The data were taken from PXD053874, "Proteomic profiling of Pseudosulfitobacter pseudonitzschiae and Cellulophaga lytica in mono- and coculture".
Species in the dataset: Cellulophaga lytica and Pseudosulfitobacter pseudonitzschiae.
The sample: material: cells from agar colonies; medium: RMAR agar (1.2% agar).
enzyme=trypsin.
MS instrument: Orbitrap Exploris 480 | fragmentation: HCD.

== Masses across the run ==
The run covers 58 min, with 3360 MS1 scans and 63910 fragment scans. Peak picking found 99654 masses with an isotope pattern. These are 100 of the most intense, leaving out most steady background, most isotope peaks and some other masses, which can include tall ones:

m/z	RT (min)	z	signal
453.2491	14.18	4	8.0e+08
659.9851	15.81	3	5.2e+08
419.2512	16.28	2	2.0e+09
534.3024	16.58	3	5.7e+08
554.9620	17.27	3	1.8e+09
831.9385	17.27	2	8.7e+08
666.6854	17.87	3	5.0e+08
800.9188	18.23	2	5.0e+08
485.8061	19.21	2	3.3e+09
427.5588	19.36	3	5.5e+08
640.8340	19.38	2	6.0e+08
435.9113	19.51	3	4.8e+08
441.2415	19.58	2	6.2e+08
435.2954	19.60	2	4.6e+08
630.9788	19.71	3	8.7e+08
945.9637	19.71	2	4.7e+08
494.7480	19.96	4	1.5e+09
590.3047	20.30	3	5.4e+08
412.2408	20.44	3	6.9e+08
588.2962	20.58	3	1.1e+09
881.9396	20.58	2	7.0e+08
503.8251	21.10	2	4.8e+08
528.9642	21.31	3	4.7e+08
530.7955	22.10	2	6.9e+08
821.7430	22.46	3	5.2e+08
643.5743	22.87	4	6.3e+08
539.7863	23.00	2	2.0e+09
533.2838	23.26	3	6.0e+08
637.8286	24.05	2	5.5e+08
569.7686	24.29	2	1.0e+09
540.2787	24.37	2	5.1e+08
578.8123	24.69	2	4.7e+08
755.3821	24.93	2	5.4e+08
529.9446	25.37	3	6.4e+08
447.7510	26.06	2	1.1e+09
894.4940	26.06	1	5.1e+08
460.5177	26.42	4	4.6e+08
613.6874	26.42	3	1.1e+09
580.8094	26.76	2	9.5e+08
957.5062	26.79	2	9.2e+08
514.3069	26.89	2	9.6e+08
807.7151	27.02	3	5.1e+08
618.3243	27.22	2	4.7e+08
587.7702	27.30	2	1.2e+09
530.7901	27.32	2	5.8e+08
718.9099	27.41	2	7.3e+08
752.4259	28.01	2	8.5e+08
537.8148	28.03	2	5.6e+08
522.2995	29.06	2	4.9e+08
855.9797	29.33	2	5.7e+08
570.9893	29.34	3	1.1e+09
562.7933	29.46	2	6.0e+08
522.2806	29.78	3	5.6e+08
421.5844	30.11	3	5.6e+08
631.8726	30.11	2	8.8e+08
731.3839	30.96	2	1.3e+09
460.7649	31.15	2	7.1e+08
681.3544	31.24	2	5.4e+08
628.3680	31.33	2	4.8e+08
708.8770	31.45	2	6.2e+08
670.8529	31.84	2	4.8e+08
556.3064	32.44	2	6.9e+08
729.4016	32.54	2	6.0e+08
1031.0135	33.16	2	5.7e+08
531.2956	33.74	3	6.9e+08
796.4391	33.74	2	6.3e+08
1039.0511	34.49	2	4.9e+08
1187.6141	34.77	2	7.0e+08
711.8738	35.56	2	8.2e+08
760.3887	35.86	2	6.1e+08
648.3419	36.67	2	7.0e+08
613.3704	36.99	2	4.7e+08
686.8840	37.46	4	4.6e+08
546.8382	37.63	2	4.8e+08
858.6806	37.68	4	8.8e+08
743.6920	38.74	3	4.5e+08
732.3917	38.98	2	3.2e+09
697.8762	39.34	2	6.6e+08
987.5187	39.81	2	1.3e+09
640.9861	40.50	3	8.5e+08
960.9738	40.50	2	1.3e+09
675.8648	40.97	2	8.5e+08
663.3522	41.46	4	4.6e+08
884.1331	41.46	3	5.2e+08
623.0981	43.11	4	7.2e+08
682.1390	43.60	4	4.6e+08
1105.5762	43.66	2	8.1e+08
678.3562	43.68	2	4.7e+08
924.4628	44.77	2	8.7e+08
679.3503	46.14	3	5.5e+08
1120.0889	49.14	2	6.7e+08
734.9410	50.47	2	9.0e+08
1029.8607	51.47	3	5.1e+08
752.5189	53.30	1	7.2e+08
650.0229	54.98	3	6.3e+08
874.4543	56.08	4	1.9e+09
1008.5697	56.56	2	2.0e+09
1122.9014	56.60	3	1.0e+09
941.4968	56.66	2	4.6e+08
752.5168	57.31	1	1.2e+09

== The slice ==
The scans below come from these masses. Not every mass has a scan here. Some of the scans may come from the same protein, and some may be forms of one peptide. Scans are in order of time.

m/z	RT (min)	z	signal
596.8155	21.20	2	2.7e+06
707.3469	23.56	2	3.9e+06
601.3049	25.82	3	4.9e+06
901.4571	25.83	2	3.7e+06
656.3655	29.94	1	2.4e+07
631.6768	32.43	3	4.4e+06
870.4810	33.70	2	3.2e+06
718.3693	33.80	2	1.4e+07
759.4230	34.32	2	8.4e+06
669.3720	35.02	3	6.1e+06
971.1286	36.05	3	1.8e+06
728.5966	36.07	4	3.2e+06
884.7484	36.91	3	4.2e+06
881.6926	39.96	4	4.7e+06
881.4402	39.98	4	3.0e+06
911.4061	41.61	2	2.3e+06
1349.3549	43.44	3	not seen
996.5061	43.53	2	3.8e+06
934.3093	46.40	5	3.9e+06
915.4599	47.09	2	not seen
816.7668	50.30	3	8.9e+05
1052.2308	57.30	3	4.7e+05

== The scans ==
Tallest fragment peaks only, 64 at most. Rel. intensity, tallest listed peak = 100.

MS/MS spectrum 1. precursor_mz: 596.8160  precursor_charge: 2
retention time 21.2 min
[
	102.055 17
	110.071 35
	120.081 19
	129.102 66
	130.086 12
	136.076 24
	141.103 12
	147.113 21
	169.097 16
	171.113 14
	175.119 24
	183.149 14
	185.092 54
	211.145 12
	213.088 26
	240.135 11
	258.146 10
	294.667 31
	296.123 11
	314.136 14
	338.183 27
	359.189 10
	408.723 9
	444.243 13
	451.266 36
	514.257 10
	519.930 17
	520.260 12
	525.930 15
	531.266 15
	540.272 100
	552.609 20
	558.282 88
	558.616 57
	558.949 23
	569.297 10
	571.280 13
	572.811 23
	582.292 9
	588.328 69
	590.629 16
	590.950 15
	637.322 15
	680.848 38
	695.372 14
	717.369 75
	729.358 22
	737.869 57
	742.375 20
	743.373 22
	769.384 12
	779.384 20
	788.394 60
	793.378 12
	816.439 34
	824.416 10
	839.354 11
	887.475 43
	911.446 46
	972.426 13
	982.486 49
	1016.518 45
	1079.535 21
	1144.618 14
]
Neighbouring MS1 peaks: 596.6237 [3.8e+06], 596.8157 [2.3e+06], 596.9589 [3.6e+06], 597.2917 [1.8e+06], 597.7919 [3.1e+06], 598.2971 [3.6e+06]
Candidate sequences:
1. LPASELNYTGK: firm, 99%
Fragment matches:
* 147.113 = y1
* 582.292 = y5
* 695.372 = y6
* 824.416 = y7
* 911.446 = y8
* 982.486 = y9
* 1079.535 = y10
* 540.272 = y10++
* 211.145 = b2
* 129.102 = y1-H2O
* 130.086 = y1-NH3
* 531.266 = y10-H2O++
* 183.149 = a2
* 102.055 = imm. E
* 136.076 = imm. Y

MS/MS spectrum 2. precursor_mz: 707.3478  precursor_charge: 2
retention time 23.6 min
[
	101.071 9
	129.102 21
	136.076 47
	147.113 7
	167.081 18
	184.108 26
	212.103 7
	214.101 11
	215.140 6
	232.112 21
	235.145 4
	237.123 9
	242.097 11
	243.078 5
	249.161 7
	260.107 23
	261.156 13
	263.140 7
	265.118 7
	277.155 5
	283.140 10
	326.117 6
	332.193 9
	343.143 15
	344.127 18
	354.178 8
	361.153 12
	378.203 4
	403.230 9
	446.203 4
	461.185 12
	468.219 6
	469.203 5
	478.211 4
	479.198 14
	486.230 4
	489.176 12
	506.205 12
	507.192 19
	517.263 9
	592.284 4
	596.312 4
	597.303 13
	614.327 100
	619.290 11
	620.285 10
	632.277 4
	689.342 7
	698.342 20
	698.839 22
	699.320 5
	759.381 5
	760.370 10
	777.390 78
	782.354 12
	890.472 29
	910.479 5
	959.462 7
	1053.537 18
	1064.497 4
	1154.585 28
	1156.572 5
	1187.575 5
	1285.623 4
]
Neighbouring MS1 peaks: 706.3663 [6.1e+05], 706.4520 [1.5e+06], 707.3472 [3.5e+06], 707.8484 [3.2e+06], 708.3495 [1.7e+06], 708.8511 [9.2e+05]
Candidate sequences:
1. QMTYIYPNAANK: firm, 99%
Fragment matches:
* 147.113 = y1
* 261.156 = y2
* 332.193 = y3
* 403.230 = y4
* 614.327 = y6
* 777.390 = y7
* 890.472 = y8
* 1053.537 = y9
* 1154.585 = y10
* 1285.623 = y11
* 260.107 = b2
* 361.153 = b3
* 129.102 = y1-H2O
* 597.303 = y6-NH3
* 760.370 = y7-NH3
* 242.097 = b2-H2O
* 243.078 = b2-NH3
* 343.143 = b3-H2O
* 344.127 = b3-NH3
* 506.205 = b4-H2O
* 507.192 = b4-NH3
* 619.290 = b5-H2O
* 782.354 = b6-H2O
* 1064.497 = b9-H2O
* 101.071 = a1
* 232.112 = a2
* 698.342 = prec-H2O++
* 698.839 = prec-NH3++
* 184.108 = PN-CO internal
* 212.103 = PN internal
* 237.123 = TY-CO internal
* 249.161 = YI-CO internal
* 265.118 = TY internal
* 277.155 = YI internal
* 283.140 = PNA internal
* 354.178 = PNAA internal
* 378.203 = TYI internal
* 446.203 = YPNA internal
* 468.219 = PNAAN internal
* 136.076 = imm. Y

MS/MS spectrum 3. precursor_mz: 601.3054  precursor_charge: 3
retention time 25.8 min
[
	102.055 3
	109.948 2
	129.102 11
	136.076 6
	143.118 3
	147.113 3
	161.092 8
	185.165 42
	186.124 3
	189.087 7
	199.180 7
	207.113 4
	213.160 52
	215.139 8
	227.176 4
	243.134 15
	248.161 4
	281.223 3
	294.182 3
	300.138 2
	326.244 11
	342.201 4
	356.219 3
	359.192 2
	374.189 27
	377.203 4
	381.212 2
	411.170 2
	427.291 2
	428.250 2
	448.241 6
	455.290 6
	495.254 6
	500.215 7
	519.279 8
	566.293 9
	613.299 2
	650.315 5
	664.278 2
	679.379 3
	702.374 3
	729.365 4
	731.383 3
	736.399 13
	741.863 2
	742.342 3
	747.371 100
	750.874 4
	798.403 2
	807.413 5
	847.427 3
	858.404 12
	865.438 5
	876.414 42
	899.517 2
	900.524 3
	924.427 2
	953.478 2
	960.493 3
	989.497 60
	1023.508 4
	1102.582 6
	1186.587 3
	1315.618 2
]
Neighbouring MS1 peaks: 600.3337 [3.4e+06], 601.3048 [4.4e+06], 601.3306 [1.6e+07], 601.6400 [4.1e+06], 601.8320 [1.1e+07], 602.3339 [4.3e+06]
Candidate sequences:
1. TSLGKEYGTEGLANSFK: firm, 99%
Fragment matches:
* 147.113 = y1
* 294.182 = y2
* 381.212 = y3
* 495.254 = y4
* 566.293 = y5
* 679.379 = y6
* 736.399 = y7
* 865.438 = y8
* 1023.508 = y10
* 1186.587 = y11
* 1315.618 = y12
* 750.874 = y14++
* 807.413 = y15++
* 189.087 = b2
* 359.192 = b4
* 129.102 = y1-H2O
* 847.427 = y8-H2O
* 741.863 = y14-H2O++
* 798.403 = y15-H2O++
* 161.092 = a2
* 102.055 = imm. E
* 136.076 = imm. Y

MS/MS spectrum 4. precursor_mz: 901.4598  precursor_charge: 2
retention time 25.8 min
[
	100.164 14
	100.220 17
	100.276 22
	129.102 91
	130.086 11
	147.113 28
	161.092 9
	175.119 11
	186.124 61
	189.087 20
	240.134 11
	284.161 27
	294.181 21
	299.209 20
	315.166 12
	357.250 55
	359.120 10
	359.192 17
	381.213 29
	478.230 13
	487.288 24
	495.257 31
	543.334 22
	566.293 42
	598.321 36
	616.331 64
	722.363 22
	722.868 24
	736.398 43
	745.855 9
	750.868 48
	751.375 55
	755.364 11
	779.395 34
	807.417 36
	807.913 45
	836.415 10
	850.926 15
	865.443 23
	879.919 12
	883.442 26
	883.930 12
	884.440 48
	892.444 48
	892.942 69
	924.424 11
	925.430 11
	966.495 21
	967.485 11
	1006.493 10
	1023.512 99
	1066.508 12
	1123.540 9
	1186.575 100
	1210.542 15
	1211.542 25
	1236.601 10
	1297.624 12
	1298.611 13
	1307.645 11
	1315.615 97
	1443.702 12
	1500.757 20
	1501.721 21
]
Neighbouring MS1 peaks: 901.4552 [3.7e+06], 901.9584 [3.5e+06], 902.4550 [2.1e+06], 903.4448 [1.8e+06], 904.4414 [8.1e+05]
Same neutral mass as scan 3, in a different charge state and at about the same time. Shared peaks include scan 3's y5, y7, y8, y10, y11, y12, y14++ and y15++.
Candidate sequences:
1. TSLGKEYGTEGLANSFK: good, 90%
Fragment matches:
* 147.113 = y1
* 294.181 = y2
* 381.213 = y3
* 495.257 = y4
* 566.293 = y5
* 736.398 = y7
* 865.443 = y8
* 966.495 = y9
* 1023.512 = y10
* 1186.575 = y11
* 1315.615 = y12
* 1443.702 = y13
* 722.363 = y13++
* 750.868 = y14++
* 807.417 = y15++
* 850.926 = y16++
* 189.087 = b2
* 359.192 = b4
* 487.288 = b5
* 616.331 = b6
* 779.395 = b7
* 836.415 = b8
* 1066.508 = b10
* 1123.540 = b11
* 1236.601 = b12
* 1307.645 = b13
* 129.102 = y1-H2O
* 130.086 = y1-NH3
* 478.230 = y4-NH3
* 1006.493 = y10-NH3
* 284.161 = b3-H2O
* 598.321 = b6-H2O
* 745.855 = b15-H2O++
* 161.092 = a2
* 892.444 = prec-H2O++
* 892.942 = prec-NH3++
* 186.124 = GK internal
* 299.209 = LGK internal
* 315.166 = GKE internal
* 722.868 = y13++ iso1
* 751.375 = y14++ iso1
* 807.913 = y15++ iso1

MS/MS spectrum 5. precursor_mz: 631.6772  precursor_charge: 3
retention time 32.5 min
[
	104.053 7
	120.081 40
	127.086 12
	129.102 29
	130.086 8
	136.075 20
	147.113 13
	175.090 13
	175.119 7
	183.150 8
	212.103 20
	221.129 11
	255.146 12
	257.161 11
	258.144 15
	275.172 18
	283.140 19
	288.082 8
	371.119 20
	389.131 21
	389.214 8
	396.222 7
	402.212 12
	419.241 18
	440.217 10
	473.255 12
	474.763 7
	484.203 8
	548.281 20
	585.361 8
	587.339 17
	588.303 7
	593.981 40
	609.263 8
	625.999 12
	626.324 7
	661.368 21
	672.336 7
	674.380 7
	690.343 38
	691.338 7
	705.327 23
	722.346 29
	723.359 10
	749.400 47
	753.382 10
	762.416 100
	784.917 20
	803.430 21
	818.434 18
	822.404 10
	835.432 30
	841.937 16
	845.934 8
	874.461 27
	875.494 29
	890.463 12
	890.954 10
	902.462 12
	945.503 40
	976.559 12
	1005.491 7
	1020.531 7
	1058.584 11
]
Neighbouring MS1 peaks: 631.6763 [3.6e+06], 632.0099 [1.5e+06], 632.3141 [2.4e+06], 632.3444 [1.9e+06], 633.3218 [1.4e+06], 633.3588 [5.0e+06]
Candidate sequences:
1. IPNAPNDLIAALGKDDQK: firm, 99%
Fragment matches:
* 147.113 = y1
* 275.172 = y2
* 690.343 = y6
* 803.430 = y7
* 402.212 = y7++
* 874.461 = y8
* 945.503 = y9
* 473.255 = y9++
* 1058.584 = y10
* 749.400 = y14++
* 784.917 = y15++
* 841.937 = y16++
* 890.463 = y17++
* 593.981 = y17+++
* 396.222 = b4
* 722.346 = b7
* 835.432 = b8
* 129.102 = y1-H2O
* 130.086 = y1-NH3
* 257.161 = y2-H2O
* 258.144 = y2-NH3
* 672.336 = y6-H2O
* 705.327 = b7-NH3
* 183.150 = a2
* 625.999 = prec-NH3+++
* 283.140 = PNA internal
* 440.217 = PNDL internal
* 609.263 = PNAPND internal

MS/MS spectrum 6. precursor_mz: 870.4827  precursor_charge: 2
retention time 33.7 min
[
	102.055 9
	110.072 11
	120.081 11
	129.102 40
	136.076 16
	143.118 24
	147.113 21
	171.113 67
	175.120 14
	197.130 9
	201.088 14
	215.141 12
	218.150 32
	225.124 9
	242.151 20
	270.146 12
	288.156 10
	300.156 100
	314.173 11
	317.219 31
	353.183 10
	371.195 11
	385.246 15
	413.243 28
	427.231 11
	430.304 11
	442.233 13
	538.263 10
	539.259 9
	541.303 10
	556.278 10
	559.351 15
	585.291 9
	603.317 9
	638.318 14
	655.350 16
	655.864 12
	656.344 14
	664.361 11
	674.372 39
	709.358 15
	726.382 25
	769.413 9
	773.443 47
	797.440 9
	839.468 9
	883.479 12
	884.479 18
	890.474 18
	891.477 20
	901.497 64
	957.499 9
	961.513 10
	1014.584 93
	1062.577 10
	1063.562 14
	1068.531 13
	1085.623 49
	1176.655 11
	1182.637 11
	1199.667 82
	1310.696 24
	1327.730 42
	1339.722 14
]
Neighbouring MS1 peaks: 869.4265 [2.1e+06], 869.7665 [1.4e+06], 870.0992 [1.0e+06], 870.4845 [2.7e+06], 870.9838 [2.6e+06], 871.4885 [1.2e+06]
Candidate sequences:
1. VAELQNALQVDEIVAK: firm, 99%
Fragment matches:
* 147.113 = y1
* 218.150 = y2
* 317.219 = y3
* 430.304 = y4
* 559.351 = y5
* 674.372 = y6
* 773.443 = y7
* 901.497 = y8
* 1014.584 = y9
* 1085.623 = y10
* 1199.667 = y11
* 1327.730 = y12
* 664.361 = y12++
* 171.113 = b2
* 300.156 = b3
* 413.243 = b4
* 541.303 = b5
* 655.350 = b6
* 726.382 = b7
* 839.468 = b8
* 129.102 = y1-H2O
* 883.479 = y8-H2O
* 884.479 = y8-NH3
* 1182.637 = y11-NH3
* 1310.696 = y12-NH3
* 638.318 = b6-NH3
* 709.358 = b7-NH3
* 143.118 = a2
* 385.246 = a4
* 201.088 = AE internal
* 242.151 = LQ internal
* 314.173 = AEL internal
* 353.183 = ELQ-H2O internal
* 371.195 = ELQ internal
* 427.231 = LQNA internal
* 442.233 = AELQ internal
* 102.055 = imm. E

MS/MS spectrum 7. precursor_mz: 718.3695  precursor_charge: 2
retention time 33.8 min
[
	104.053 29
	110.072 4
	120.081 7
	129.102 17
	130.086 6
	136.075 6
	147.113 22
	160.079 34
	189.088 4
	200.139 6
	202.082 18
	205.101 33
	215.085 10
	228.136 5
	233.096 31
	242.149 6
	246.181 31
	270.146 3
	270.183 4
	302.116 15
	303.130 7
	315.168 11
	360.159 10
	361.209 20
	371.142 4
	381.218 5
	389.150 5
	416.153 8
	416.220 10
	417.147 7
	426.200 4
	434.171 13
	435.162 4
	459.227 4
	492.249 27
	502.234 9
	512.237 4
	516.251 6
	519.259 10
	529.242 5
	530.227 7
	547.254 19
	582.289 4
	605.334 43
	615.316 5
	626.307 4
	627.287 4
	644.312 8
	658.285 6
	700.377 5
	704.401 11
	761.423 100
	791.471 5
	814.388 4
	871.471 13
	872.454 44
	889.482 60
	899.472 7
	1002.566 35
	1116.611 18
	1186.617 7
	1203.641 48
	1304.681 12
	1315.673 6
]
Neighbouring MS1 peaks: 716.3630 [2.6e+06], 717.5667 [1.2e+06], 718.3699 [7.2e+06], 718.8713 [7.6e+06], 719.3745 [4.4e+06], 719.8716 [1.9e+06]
Candidate sequences:
1. MTSNLQGVLMDVK: firm, 99%
Fragment matches:
* 147.113 = y1
* 246.181 = y2
* 361.209 = y3
* 492.249 = y4
* 605.334 = y5
* 704.401 = y6
* 761.423 = y7
* 381.218 = y7++
* 889.482 = y8
* 1002.566 = y9
* 1116.611 = y10
* 1203.641 = y11
* 1304.681 = y12
* 233.096 = b2
* 434.171 = b4
* 547.254 = b5
* 129.102 = y1-H2O
* 130.086 = y1-NH3
* 871.471 = y8-H2O
* 872.454 = y8-NH3
* 1186.617 = y11-NH3
* 215.085 = b2-H2O
* 302.116 = b3-H2O
* 417.147 = b4-NH3
* 529.242 = b5-H2O
* 530.227 = b5-NH3
* 658.285 = b6-NH3
* 205.101 = a2
* 519.259 = a5
* 189.088 = TS internal
* 200.139 = NL-CO internal
* 202.082 = SN internal
* 228.136 = NL internal
* 242.149 = LQ internal
* 270.183 = GVL internal
* 303.130 = TSN internal
* 315.168 = SNL internal
* 360.159 = LMD internal
* 459.227 = VLMD internal
* 104.053 = imm. M

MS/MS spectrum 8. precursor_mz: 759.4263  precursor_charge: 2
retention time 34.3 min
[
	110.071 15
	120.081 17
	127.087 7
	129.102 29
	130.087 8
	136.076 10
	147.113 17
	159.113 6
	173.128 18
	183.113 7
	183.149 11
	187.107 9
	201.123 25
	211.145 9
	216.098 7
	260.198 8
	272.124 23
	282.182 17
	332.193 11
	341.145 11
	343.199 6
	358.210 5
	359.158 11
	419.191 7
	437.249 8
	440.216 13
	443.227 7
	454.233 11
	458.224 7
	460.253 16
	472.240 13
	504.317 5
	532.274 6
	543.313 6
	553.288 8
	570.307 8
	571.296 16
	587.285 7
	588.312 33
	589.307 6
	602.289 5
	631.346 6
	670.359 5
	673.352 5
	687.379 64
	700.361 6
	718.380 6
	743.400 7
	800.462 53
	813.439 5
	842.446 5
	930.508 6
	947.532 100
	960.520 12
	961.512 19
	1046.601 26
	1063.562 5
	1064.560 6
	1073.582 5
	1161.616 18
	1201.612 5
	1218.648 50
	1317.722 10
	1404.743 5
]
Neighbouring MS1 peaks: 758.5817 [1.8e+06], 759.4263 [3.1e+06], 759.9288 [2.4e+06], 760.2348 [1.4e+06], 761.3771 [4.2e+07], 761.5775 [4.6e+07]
Candidate sequences:
1. LSVGDVFIVQQNAK: good, 90%
Fragment matches:
* 147.113 = y1
* 332.193 = y3
* 460.253 = y4
* 588.312 = y5
* 687.379 = y6
* 800.462 = y7
* 947.532 = y8
* 1046.601 = y9
* 1218.648 = y11
* 1317.722 = y12
* 1404.743 = y13
* 201.123 = b2
* 472.240 = b5
* 718.380 = b7
* 129.102 = y1-H2O
* 130.087 = y1-NH3
* 443.227 = y4-NH3
* 670.359 = y6-NH3
* 930.508 = y8-NH3
* 1201.612 = y11-NH3
* 183.113 = b2-H2O
* 282.182 = b3-H2O
* 454.233 = b5-H2O
* 700.361 = b7-H2O
* 173.128 = a2
* 159.113 = SV-CO internal
* 187.107 = SV internal
* 272.124 = VGD internal
* 359.158 = SVGD internal
* 419.191 = GDVF internal
* 120.081 = imm. F

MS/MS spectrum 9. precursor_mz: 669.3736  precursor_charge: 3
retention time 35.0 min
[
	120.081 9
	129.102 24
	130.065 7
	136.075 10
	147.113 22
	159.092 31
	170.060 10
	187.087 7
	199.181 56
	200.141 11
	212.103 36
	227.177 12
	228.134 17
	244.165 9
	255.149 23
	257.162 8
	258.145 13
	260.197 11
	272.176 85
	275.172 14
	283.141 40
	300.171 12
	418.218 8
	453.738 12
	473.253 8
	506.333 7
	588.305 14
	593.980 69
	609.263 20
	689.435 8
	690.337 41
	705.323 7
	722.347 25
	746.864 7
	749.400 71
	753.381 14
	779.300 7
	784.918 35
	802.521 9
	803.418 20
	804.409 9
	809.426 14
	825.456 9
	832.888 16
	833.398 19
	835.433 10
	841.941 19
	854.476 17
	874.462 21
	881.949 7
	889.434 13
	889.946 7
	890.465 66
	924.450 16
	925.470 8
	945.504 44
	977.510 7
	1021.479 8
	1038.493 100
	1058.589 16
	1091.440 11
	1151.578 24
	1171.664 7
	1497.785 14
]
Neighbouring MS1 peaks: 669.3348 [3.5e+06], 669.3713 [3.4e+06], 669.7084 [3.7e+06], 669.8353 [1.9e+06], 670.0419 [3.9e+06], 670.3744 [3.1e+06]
Relative to scan 5, this peptide measures about 113.09 Da heavier. Recurring here: scan 5's y9, y9++, y10, y14++, y15++, y16++, y17++ and y17+++. Shifted by that mass: scan 5's b7 to 835.433 (b8 here).
Candidate sequences:
1. LIPNAPNDLIAALGKDDQK: firm, 99%
Fragment matches:
* 147.113 = y1
* 275.172 = y2
* 690.337 = y6
* 803.418 = y7
* 874.462 = y8
* 945.504 = y9
* 473.253 = y9++
* 1058.589 = y10
* 1171.664 = y11
* 1497.785 = y14
* 749.400 = y14++
* 784.918 = y15++
* 841.941 = y16++
* 890.465 = y17++
* 593.980 = y17+++
* 227.177 = b2
* 835.433 = b8
* 129.102 = y1-H2O
* 257.162 = y2-H2O
* 258.145 = y2-NH3
* 187.087 = y3-NH3++
* 881.949 = y17-NH3++
* 199.181 = a2
* 283.141 = PNA internal
* 609.263 = PNAPND internal

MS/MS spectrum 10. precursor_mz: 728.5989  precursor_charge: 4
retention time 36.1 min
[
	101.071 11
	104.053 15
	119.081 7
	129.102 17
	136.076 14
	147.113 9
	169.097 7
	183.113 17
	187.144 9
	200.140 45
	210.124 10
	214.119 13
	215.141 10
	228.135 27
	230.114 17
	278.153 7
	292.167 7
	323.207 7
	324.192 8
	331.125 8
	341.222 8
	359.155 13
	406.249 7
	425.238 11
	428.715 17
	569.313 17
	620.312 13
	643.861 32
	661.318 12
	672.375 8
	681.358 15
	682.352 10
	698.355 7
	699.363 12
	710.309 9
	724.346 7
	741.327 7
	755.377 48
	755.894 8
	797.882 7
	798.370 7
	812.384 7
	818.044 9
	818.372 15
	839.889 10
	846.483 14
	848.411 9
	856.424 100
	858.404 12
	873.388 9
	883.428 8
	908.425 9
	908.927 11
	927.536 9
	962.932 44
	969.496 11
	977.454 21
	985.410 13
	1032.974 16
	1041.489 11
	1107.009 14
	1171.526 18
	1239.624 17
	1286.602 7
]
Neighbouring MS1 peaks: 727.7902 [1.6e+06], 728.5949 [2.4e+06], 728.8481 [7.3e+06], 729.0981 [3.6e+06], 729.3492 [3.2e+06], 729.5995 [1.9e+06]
Candidate sequences:
1. QVITQEMQGMSHELTNDITGEYKMK: firm, 99%
Fragment matches:
* 147.113 = y1
* 278.153 = y2
* 406.249 = y3
* 569.313 = y4
* 698.355 = y5
* 755.377 = y6
* 856.424 = y7
* 428.715 = y7++
* 969.496 = y8
* 883.428 = y15++
* 977.454 = y17++
* 1041.489 = y18++
* 1107.009 = y19++
* 1171.526 = y20++
* 228.135 = b2
* 341.222 = b3
* 699.363 = b6
* 129.102 = y1-H2O
* 1032.974 = y18-NH3++
* 210.124 = b2-H2O
* 323.207 = b3-H2O
* 324.192 = b3-NH3
* 425.238 = b4-NH3
* 681.358 = b6-H2O
* 682.352 = b6-NH3
* 741.327 = b13-H2O++
* 797.882 = b14-H2O++
* 798.370 = b14-NH3++
* 962.932 = b17-H2O++
* 101.071 = a1
* 200.140 = a2
* 724.346 = prec-NH3++++
* 187.144 = IT-CO internal
* 215.141 = IT internal
* 230.114 = TQ internal
* 292.167 = YK internal
* 331.125 = TND internal
* 359.155 = TQE internal
* 104.053 = imm. M
* 136.076 = imm. Y

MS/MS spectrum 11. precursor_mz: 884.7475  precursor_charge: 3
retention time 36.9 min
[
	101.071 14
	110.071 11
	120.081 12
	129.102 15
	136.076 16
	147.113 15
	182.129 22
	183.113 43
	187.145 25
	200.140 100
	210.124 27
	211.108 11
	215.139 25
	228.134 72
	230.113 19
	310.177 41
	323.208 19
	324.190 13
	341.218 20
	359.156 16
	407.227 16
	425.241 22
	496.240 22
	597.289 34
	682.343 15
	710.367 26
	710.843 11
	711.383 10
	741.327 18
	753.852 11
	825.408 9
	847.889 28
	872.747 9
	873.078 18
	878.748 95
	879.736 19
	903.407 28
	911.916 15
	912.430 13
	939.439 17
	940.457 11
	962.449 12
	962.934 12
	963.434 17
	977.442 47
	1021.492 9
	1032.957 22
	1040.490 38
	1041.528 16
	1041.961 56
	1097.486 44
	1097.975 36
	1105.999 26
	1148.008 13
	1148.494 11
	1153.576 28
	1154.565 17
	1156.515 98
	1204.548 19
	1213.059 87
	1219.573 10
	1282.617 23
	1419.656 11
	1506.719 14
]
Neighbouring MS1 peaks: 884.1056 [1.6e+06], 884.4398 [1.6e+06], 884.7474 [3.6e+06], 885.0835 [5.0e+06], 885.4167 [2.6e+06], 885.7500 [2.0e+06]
Against scan 10, the neutral mass is about 259.15 Da lighter. Recurring here: that scan's b2, b3 and y1. Moved by the same mass, divided by the ion's charge: scan 10's y4 to 310.177 (y2 here), y6 to 496.240 (y4 here), y7 to 597.289 (y5 here), y8 to 710.367 (y6 here), y15++ to 753.852 (y13++ here).
Candidate sequences:
1. QVITQEMQGMSHELTNDITGEYK: firm, 99%
Fragment matches:
* 147.113 = y1
* 310.177 = y2
* 496.240 = y4
* 597.289 = y5
* 710.367 = y6
* 825.408 = y7
* 939.439 = y8
* 1040.490 = y9
* 1153.576 = y10
* 1282.617 = y11
* 1506.719 = y13
* 753.852 = y13++
* 847.889 = y15++
* 911.916 = y16++
* 977.442 = y17++
* 1041.961 = y18++
* 1105.999 = y19++
* 1156.515 = y20++
* 1213.059 = y21++
* 228.134 = b2
* 341.218 = b3
* 129.102 = y1-H2O
* 903.407 = y16-NH3++
* 1032.957 = y18-H2O++
* 1097.486 = y19-NH3++
* 1148.008 = y20-NH3++
* 1204.548 = y21-NH3++
* 210.124 = b2-H2O
* 211.108 = b2-NH3
* 323.208 = b3-H2O
* 324.190 = b3-NH3
* 425.241 = b4-NH3
* 682.343 = b6-NH3
* 940.457 = b8-H2O
* 741.327 = b13-H2O++
* 962.934 = b17-H2O++
* 101.071 = a1
* 200.140 = a2
* 878.748 = prec-H2O+++
* 187.145 = IT-CO internal
* 215.139 = IT internal
* 230.113 = TQ internal
* 359.156 = TQE internal
* 110.071 = imm. H
* 136.076 = imm. Y
* 963.434 = b17-H2O++ iso1

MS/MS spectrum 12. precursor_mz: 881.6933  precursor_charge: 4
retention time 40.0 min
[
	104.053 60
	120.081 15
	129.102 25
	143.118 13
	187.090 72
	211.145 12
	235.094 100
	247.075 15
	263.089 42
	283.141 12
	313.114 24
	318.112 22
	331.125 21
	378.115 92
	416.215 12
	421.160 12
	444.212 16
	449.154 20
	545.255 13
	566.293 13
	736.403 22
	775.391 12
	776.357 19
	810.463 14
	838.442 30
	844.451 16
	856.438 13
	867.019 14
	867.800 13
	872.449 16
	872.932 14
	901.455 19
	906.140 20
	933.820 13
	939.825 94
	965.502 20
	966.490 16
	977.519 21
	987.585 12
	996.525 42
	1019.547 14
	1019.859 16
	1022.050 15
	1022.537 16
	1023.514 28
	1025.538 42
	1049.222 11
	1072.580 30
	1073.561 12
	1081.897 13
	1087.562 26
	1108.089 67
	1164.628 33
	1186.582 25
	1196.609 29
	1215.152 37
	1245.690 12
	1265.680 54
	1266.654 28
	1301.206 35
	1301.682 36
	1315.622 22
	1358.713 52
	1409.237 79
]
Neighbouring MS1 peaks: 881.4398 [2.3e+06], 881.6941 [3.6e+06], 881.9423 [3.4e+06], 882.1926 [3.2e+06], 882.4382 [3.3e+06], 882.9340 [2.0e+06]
Candidate sequences:
1. MMDASGITDATTLATIKTSLGKEYGTEGLANSFK picked at isotope +1: firm, 99%
Fragment matches:
* 566.293 = y5
* 736.403 = y7
* 966.490 = y9
* 1023.514 = y10
* 1186.582 = y11
* 1315.622 = y12
* 901.455 = y17++
* 965.502 = y18++
* 1022.050 = y19++
* 1072.580 = y20++
* 1108.089 = y21++
* 1164.628 = y22++
* 1215.152 = y23++
* 1265.680 = y24++
* 1301.206 = y25++
* 867.800 = y25+++
* 1358.713 = y26++
* 906.140 = y26+++
* 1409.237 = y27++
* 939.825 = y27+++
* 977.519 = y28+++
* 996.525 = y29+++
* 1025.538 = y30+++
* 1049.222 = y31+++
* 1087.562 = y32+++
* 263.089 = b2
* 378.115 = b3
* 449.154 = b4
* 129.102 = y1-H2O
* 235.094 = a2
* 421.160 = a4
* 247.075 = MD internal
* 318.112 = MDA internal
* 331.125 = DASG internal
* 104.053 = imm. M
* 120.081 = imm. F

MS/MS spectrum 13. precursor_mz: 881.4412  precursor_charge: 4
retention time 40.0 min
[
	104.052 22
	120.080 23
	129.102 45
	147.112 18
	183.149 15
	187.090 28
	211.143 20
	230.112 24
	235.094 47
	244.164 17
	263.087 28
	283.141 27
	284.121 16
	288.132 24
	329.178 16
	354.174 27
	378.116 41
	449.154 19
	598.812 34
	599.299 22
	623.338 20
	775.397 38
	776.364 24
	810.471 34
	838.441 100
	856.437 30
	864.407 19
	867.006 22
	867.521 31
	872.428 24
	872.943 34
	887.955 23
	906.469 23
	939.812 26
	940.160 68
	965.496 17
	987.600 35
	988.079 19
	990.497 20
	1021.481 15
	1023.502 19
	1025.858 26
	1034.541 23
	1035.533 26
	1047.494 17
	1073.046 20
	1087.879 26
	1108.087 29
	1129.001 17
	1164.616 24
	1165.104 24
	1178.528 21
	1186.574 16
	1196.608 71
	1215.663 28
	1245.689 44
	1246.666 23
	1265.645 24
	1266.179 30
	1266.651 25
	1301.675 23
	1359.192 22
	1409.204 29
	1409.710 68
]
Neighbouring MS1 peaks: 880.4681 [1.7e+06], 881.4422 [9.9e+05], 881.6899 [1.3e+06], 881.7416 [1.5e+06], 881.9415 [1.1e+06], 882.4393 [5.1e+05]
Compared with scan 4, this peptide measures about 1720.83 Da heavier. Shared peaks include that scan's y1, y10 and y11.
Candidate sequences:
1. MMDASGITDATTLATIKTSLGKEYGTEGLANSFK: good, 90%
Fragment matches:
* 147.112 = y1
* 1023.502 = y10
* 1186.574 = y11
* 965.496 = y18++
* 1108.087 = y21++
* 1164.616 = y22++
* 1409.204 = y27++
* 939.812 = y27+++
* 263.087 = b2
* 378.116 = b3
* 449.154 = b4
* 129.102 = y1-H2O
* 235.094 = a2
* 104.052 = imm. M
* 120.080 = imm. F
* 1409.710 = y27++ iso1

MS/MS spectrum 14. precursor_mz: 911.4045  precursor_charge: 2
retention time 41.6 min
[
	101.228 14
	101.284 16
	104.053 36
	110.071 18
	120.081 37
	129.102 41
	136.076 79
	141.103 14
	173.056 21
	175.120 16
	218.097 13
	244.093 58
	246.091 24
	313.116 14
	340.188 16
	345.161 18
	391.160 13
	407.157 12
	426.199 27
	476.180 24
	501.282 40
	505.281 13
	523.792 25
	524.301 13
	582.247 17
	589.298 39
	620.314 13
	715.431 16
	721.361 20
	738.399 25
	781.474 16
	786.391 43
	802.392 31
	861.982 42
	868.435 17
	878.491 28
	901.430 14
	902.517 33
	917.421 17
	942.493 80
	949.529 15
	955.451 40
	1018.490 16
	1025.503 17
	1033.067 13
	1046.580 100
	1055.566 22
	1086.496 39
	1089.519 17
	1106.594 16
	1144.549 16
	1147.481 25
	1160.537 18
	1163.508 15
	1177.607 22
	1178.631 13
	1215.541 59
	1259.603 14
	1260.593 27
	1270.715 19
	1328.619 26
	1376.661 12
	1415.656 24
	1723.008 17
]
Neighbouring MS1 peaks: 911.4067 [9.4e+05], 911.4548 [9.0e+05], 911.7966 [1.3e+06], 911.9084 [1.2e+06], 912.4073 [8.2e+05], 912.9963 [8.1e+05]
Candidate sequences:
1. DGAYSIEMSFTDLNMK: firm, 99%
Fragment matches:
* 505.281 = y4
* 620.314 = y5
* 721.361 = y6
* 868.435 = y7
* 955.451 = y8
* 1086.496 = y9
* 1215.541 = y10
* 1328.619 = y11
* 1415.656 = y12
* 173.056 = b2
* 244.093 = b3
* 407.157 = b4
* 129.102 = y1-H2O
* 476.180 = b5-H2O
* 104.053 = imm. M
* 120.081 = imm. F
* 136.076 = imm. Y
Looks chimeric with: NMVTGAAQMDGAILVVAATDGPM[Oxidation]PQTR (3+, m/z 911.12): y1 175.120, b2 246.091, b3 345.161, y4 501.282, y7 802.392, y8 917.421, y11 1160.537, y12 1259.603

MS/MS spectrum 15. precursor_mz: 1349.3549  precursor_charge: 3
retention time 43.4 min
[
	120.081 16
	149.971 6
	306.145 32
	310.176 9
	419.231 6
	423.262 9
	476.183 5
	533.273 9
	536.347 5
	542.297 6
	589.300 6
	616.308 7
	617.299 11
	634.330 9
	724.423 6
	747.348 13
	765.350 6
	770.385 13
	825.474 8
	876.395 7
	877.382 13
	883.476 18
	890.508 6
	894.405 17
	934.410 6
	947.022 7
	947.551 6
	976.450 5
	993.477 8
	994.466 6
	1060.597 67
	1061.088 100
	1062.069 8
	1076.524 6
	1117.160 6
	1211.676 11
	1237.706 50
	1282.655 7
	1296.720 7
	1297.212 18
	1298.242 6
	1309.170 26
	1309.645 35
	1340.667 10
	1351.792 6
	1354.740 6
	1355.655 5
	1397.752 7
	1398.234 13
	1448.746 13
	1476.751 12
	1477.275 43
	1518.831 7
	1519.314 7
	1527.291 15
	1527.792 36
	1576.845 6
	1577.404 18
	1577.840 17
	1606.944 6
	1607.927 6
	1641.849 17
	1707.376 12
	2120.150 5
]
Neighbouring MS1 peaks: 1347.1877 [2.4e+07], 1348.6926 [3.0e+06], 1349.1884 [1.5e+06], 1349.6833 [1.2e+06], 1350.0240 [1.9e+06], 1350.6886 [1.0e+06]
Candidate sequences:
1. TGFINTMEVTGTSDGNSTIPMLGDQKIPTTITSTIIYK: good, 90%
Fragment matches:
* 310.176 = y2
* 423.262 = y3
* 536.347 = y4
* 724.423 = y6
* 825.474 = y7
* 1237.706 = y11
* 1606.944 = y14
* 2120.150 = y19
* 1060.597 = y19++
* 1296.720 = y24++
* 1397.752 = y26++
* 1476.751 = y28++
* 1527.291 = y29++
* 1576.845 = y30++
* 306.145 = b3
* 419.231 = b4
* 533.273 = b5
* 634.330 = b6
* 765.350 = b7
* 894.405 = b8
* 993.477 = b9
* 616.308 = b6-H2O
* 617.299 = b6-NH3
* 747.348 = b7-H2O
* 876.395 = b8-H2O
* 877.382 = b8-NH3
* 976.450 = b9-NH3
* 1076.524 = b10-H2O
* 476.183 = NTME internal
* 120.081 = imm. F
* 1297.212 = y24++ iso1
* 1527.792 = y29++ iso1

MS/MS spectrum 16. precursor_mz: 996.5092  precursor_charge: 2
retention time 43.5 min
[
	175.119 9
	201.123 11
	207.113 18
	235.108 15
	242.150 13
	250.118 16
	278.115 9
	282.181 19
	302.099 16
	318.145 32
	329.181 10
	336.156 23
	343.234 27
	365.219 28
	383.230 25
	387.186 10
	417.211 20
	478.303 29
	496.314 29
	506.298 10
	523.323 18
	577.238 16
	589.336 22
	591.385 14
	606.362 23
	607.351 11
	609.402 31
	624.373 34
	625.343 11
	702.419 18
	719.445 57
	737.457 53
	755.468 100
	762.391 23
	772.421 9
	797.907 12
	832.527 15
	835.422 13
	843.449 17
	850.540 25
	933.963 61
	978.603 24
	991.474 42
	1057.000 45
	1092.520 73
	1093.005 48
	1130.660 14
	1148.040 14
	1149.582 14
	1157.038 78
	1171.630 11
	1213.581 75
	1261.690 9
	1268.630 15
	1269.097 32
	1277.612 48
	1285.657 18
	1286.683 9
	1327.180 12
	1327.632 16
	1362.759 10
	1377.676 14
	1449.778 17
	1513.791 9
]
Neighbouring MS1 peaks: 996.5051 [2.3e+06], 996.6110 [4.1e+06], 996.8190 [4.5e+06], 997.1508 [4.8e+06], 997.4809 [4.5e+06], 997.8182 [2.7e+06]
Candidate sequences:
1. EGDIQSTMFNSILNVPVK: good, 90%
Fragment matches:
* 343.234 = y3
* 1130.660 = y10
* 1261.690 = y11
* 1362.759 = y12
* 1449.778 = y13
* 302.099 = b3
Looks chimeric with: NYNNAIANGEVAELDINSGAIAFAHELR (3+, m/z 996.16): y1 175.119, b2 278.115, b5 577.238, y5 625.343, y7 843.449, y11 1171.630

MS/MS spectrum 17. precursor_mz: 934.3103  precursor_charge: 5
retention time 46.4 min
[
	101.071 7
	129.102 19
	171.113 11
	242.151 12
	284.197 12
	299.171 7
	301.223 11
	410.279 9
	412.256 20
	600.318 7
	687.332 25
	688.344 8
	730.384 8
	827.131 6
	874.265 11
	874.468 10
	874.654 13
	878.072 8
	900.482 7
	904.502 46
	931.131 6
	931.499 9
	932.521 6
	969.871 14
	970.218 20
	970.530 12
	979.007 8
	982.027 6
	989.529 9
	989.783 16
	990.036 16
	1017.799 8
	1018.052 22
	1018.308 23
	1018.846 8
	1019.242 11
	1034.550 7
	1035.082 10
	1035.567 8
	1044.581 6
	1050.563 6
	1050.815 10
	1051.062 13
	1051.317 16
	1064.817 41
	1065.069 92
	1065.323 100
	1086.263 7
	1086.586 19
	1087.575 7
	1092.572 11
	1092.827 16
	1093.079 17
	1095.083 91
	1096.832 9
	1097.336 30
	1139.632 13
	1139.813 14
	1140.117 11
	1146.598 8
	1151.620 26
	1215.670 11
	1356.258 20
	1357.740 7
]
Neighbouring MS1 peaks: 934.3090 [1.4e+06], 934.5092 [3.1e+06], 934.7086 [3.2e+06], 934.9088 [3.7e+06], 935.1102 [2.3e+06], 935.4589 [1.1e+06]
Candidate sequences: no reliable match

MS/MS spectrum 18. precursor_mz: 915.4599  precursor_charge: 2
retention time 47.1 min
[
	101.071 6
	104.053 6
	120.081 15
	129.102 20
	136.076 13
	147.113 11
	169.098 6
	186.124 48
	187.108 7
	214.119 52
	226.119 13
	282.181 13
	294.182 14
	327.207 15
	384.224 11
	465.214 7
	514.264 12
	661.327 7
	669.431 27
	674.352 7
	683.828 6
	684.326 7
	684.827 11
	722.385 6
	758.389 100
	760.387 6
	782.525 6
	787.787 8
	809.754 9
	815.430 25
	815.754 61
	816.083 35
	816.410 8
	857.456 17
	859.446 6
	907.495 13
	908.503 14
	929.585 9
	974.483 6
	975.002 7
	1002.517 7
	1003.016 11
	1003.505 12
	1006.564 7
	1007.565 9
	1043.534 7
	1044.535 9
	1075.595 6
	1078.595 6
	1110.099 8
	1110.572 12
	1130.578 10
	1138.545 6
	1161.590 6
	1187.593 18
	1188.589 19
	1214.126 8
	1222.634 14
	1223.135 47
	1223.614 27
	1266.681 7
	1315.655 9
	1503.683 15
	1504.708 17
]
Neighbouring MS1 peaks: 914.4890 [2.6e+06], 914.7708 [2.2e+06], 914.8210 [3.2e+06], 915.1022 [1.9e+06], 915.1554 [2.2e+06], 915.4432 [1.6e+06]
Candidate sequences:
1. NVIGMQGSWVPFGYFK: firm, 99%
Fragment matches:
* 147.113 = y1
* 294.182 = y2
* 514.264 = y4
* 661.327 = y5
* 758.389 = y6
* 857.456 = y7
* 1043.534 = y8
* 1130.578 = y9
* 1187.593 = y10
* 1315.655 = y11
* 214.119 = b2
* 327.207 = b3
* 384.224 = b4
* 129.102 = y1-H2O
* 186.124 = a2
* 465.214 = PFGY internal
* 101.071 = imm. Q
* 104.053 = imm. M
* 120.081 = imm. F
* 136.076 = imm. Y
* 1044.535 = y8 iso1
* 1188.589 = y10 iso1

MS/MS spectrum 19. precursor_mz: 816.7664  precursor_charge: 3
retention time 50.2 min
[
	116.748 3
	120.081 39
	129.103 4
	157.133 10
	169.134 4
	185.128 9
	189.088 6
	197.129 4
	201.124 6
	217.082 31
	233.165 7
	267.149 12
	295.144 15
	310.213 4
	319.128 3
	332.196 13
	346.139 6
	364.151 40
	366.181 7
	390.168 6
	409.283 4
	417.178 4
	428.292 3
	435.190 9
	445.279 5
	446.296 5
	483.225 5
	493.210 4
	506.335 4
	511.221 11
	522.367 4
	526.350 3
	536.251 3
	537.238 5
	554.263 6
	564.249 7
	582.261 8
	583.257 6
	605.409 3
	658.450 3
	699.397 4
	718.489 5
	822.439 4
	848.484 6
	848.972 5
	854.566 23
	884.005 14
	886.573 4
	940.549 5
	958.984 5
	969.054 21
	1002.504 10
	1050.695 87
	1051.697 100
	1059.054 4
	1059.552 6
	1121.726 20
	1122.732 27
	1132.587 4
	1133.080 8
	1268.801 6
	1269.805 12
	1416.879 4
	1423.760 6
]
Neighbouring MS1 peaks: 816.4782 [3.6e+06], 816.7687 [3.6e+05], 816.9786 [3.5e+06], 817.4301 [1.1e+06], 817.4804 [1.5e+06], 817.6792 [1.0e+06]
Candidate sequences: unidentified
Part of the spectrum fits: SEFFAPVPVLVLSVK (2+, m/z 816.48): b2 217.082, b3 364.151, y4 446.296, b4 511.221, y6 658.450, y8 854.566, y10 1050.695, y11 1121.726, y12 1268.801

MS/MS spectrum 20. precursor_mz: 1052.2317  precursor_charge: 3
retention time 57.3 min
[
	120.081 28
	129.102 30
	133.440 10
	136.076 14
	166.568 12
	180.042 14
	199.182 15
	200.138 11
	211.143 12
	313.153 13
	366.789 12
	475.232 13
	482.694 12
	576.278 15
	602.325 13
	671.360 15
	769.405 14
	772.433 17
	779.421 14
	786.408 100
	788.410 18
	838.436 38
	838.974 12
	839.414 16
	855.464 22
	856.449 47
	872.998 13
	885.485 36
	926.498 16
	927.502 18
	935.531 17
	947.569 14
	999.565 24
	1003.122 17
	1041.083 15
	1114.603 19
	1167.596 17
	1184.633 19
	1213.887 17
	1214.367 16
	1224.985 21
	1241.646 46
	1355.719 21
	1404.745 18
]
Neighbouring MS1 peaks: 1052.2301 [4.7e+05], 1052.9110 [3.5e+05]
Candidate sequences:
1. GQTIEDLVPYLDLVATAIGADIVPITGENR picked at isotope +1: tentative, 60%
Fragment matches:
* 475.232 = y4
* 576.278 = y5
* 786.408 = y7
* 885.485 = y8
* 1184.633 = y11
* 1241.646 = y12
* 856.449 = b8
* 671.360 = y6-H2O
* 1167.596 = y11-NH3
* 838.436 = b8-H2O
* 839.414 = b8-NH3
* 602.325 = PYLDL internal
* 136.076 = imm. Y

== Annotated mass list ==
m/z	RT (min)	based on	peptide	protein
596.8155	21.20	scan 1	LPASELNYTGK	Beta-lactamase (F0R9I9)
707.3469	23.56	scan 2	QMTYIYPNAANK	Cardiolipin synthetase (F0RGH6)
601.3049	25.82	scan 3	TSLGKEYGTEGLANSFK	Cardiolipin synthetase (F0RGH6)
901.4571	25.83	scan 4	TSLGKEYGTEGLANSFK	Cardiolipin synthetase (F0RGH6)
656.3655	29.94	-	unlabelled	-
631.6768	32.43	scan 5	IPNAPNDLIAALGKDDQK	Beta-lactamase (F0R9I9)
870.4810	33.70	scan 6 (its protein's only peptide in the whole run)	VAELQNALQVDEIVAK	Single-stranded-DNA-specific exonuclease RecJ (F0RG56) (rests on one peptide)
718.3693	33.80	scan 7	MTSNLQGVLMDVK	Cardiolipin synthetase (F0RGH6)
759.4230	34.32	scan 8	LSVGDVFIVQQNAK	Cardiolipin synthetase (F0RGH6)
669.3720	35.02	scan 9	LIPNAPNDLIAALGKDDQK	Beta-lactamase (F0R9I9)
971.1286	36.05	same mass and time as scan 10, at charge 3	QVITQEMQGMSHELTNDITGEYKMK	Cardiolipin synthetase (F0RGH6)
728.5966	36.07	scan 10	QVITQEMQGMSHELTNDITGEYKMK	Cardiolipin synthetase (F0RGH6)
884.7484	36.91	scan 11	QVITQEMQGMSHELTNDITGEYK	Cardiolipin synthetase (F0RGH6)
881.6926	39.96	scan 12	MMDASGITDATTLATIKTSLGKEYGTEGLANSFK picked at isotope +1	Cardiolipin synthetase (F0RGH6)
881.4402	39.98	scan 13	MMDASGITDATTLATIKTSLGKEYGTEGLANSFK	Cardiolipin synthetase (F0RGH6)
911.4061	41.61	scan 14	DGAYSIEMSFTDLNMK	Cardiolipin synthetase (F0RGH6)
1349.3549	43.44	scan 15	TGFINTMEVTGTSDGNSTIPMLGDQKIPTTITSTIIYK	Cardiolipin synthetase (F0RGH6)
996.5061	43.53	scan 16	EGDIQSTMFNSILNVPVK	Cardiolipin synthetase (F0RGH6)
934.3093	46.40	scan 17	unlabelled	-
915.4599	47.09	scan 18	NVIGMQGSWVPFGYFK	Beta-lactamase (F0R9I9)
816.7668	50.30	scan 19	unlabelled	-
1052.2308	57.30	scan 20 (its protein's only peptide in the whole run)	GQTIEDLVPYLDLVATAIGADIVPITGENR picked at isotope +1 (uncertain)	Single-stranded-DNA-specific exonuclease RecJ (F0RG56), if the peptide is right (rests on one peptide)

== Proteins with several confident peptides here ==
- Scans 1, 5, 9 and 18: 4 peptides of Beta-lactamase (Celly_0476, F0R9I9). These scans cover residues 215-230 and 292-321 of its 362 residues.
- Scans 2, 3, 4, 7, 8, 10, 11, 12, 13, 14, 15 and 16: 10 peptides of Cardiolipin synthetase (Celly_0166, F0RGH6). These scans cover residues 27-65, 71-99, 105-122, 144-189 and 255-292 of its 295 residues.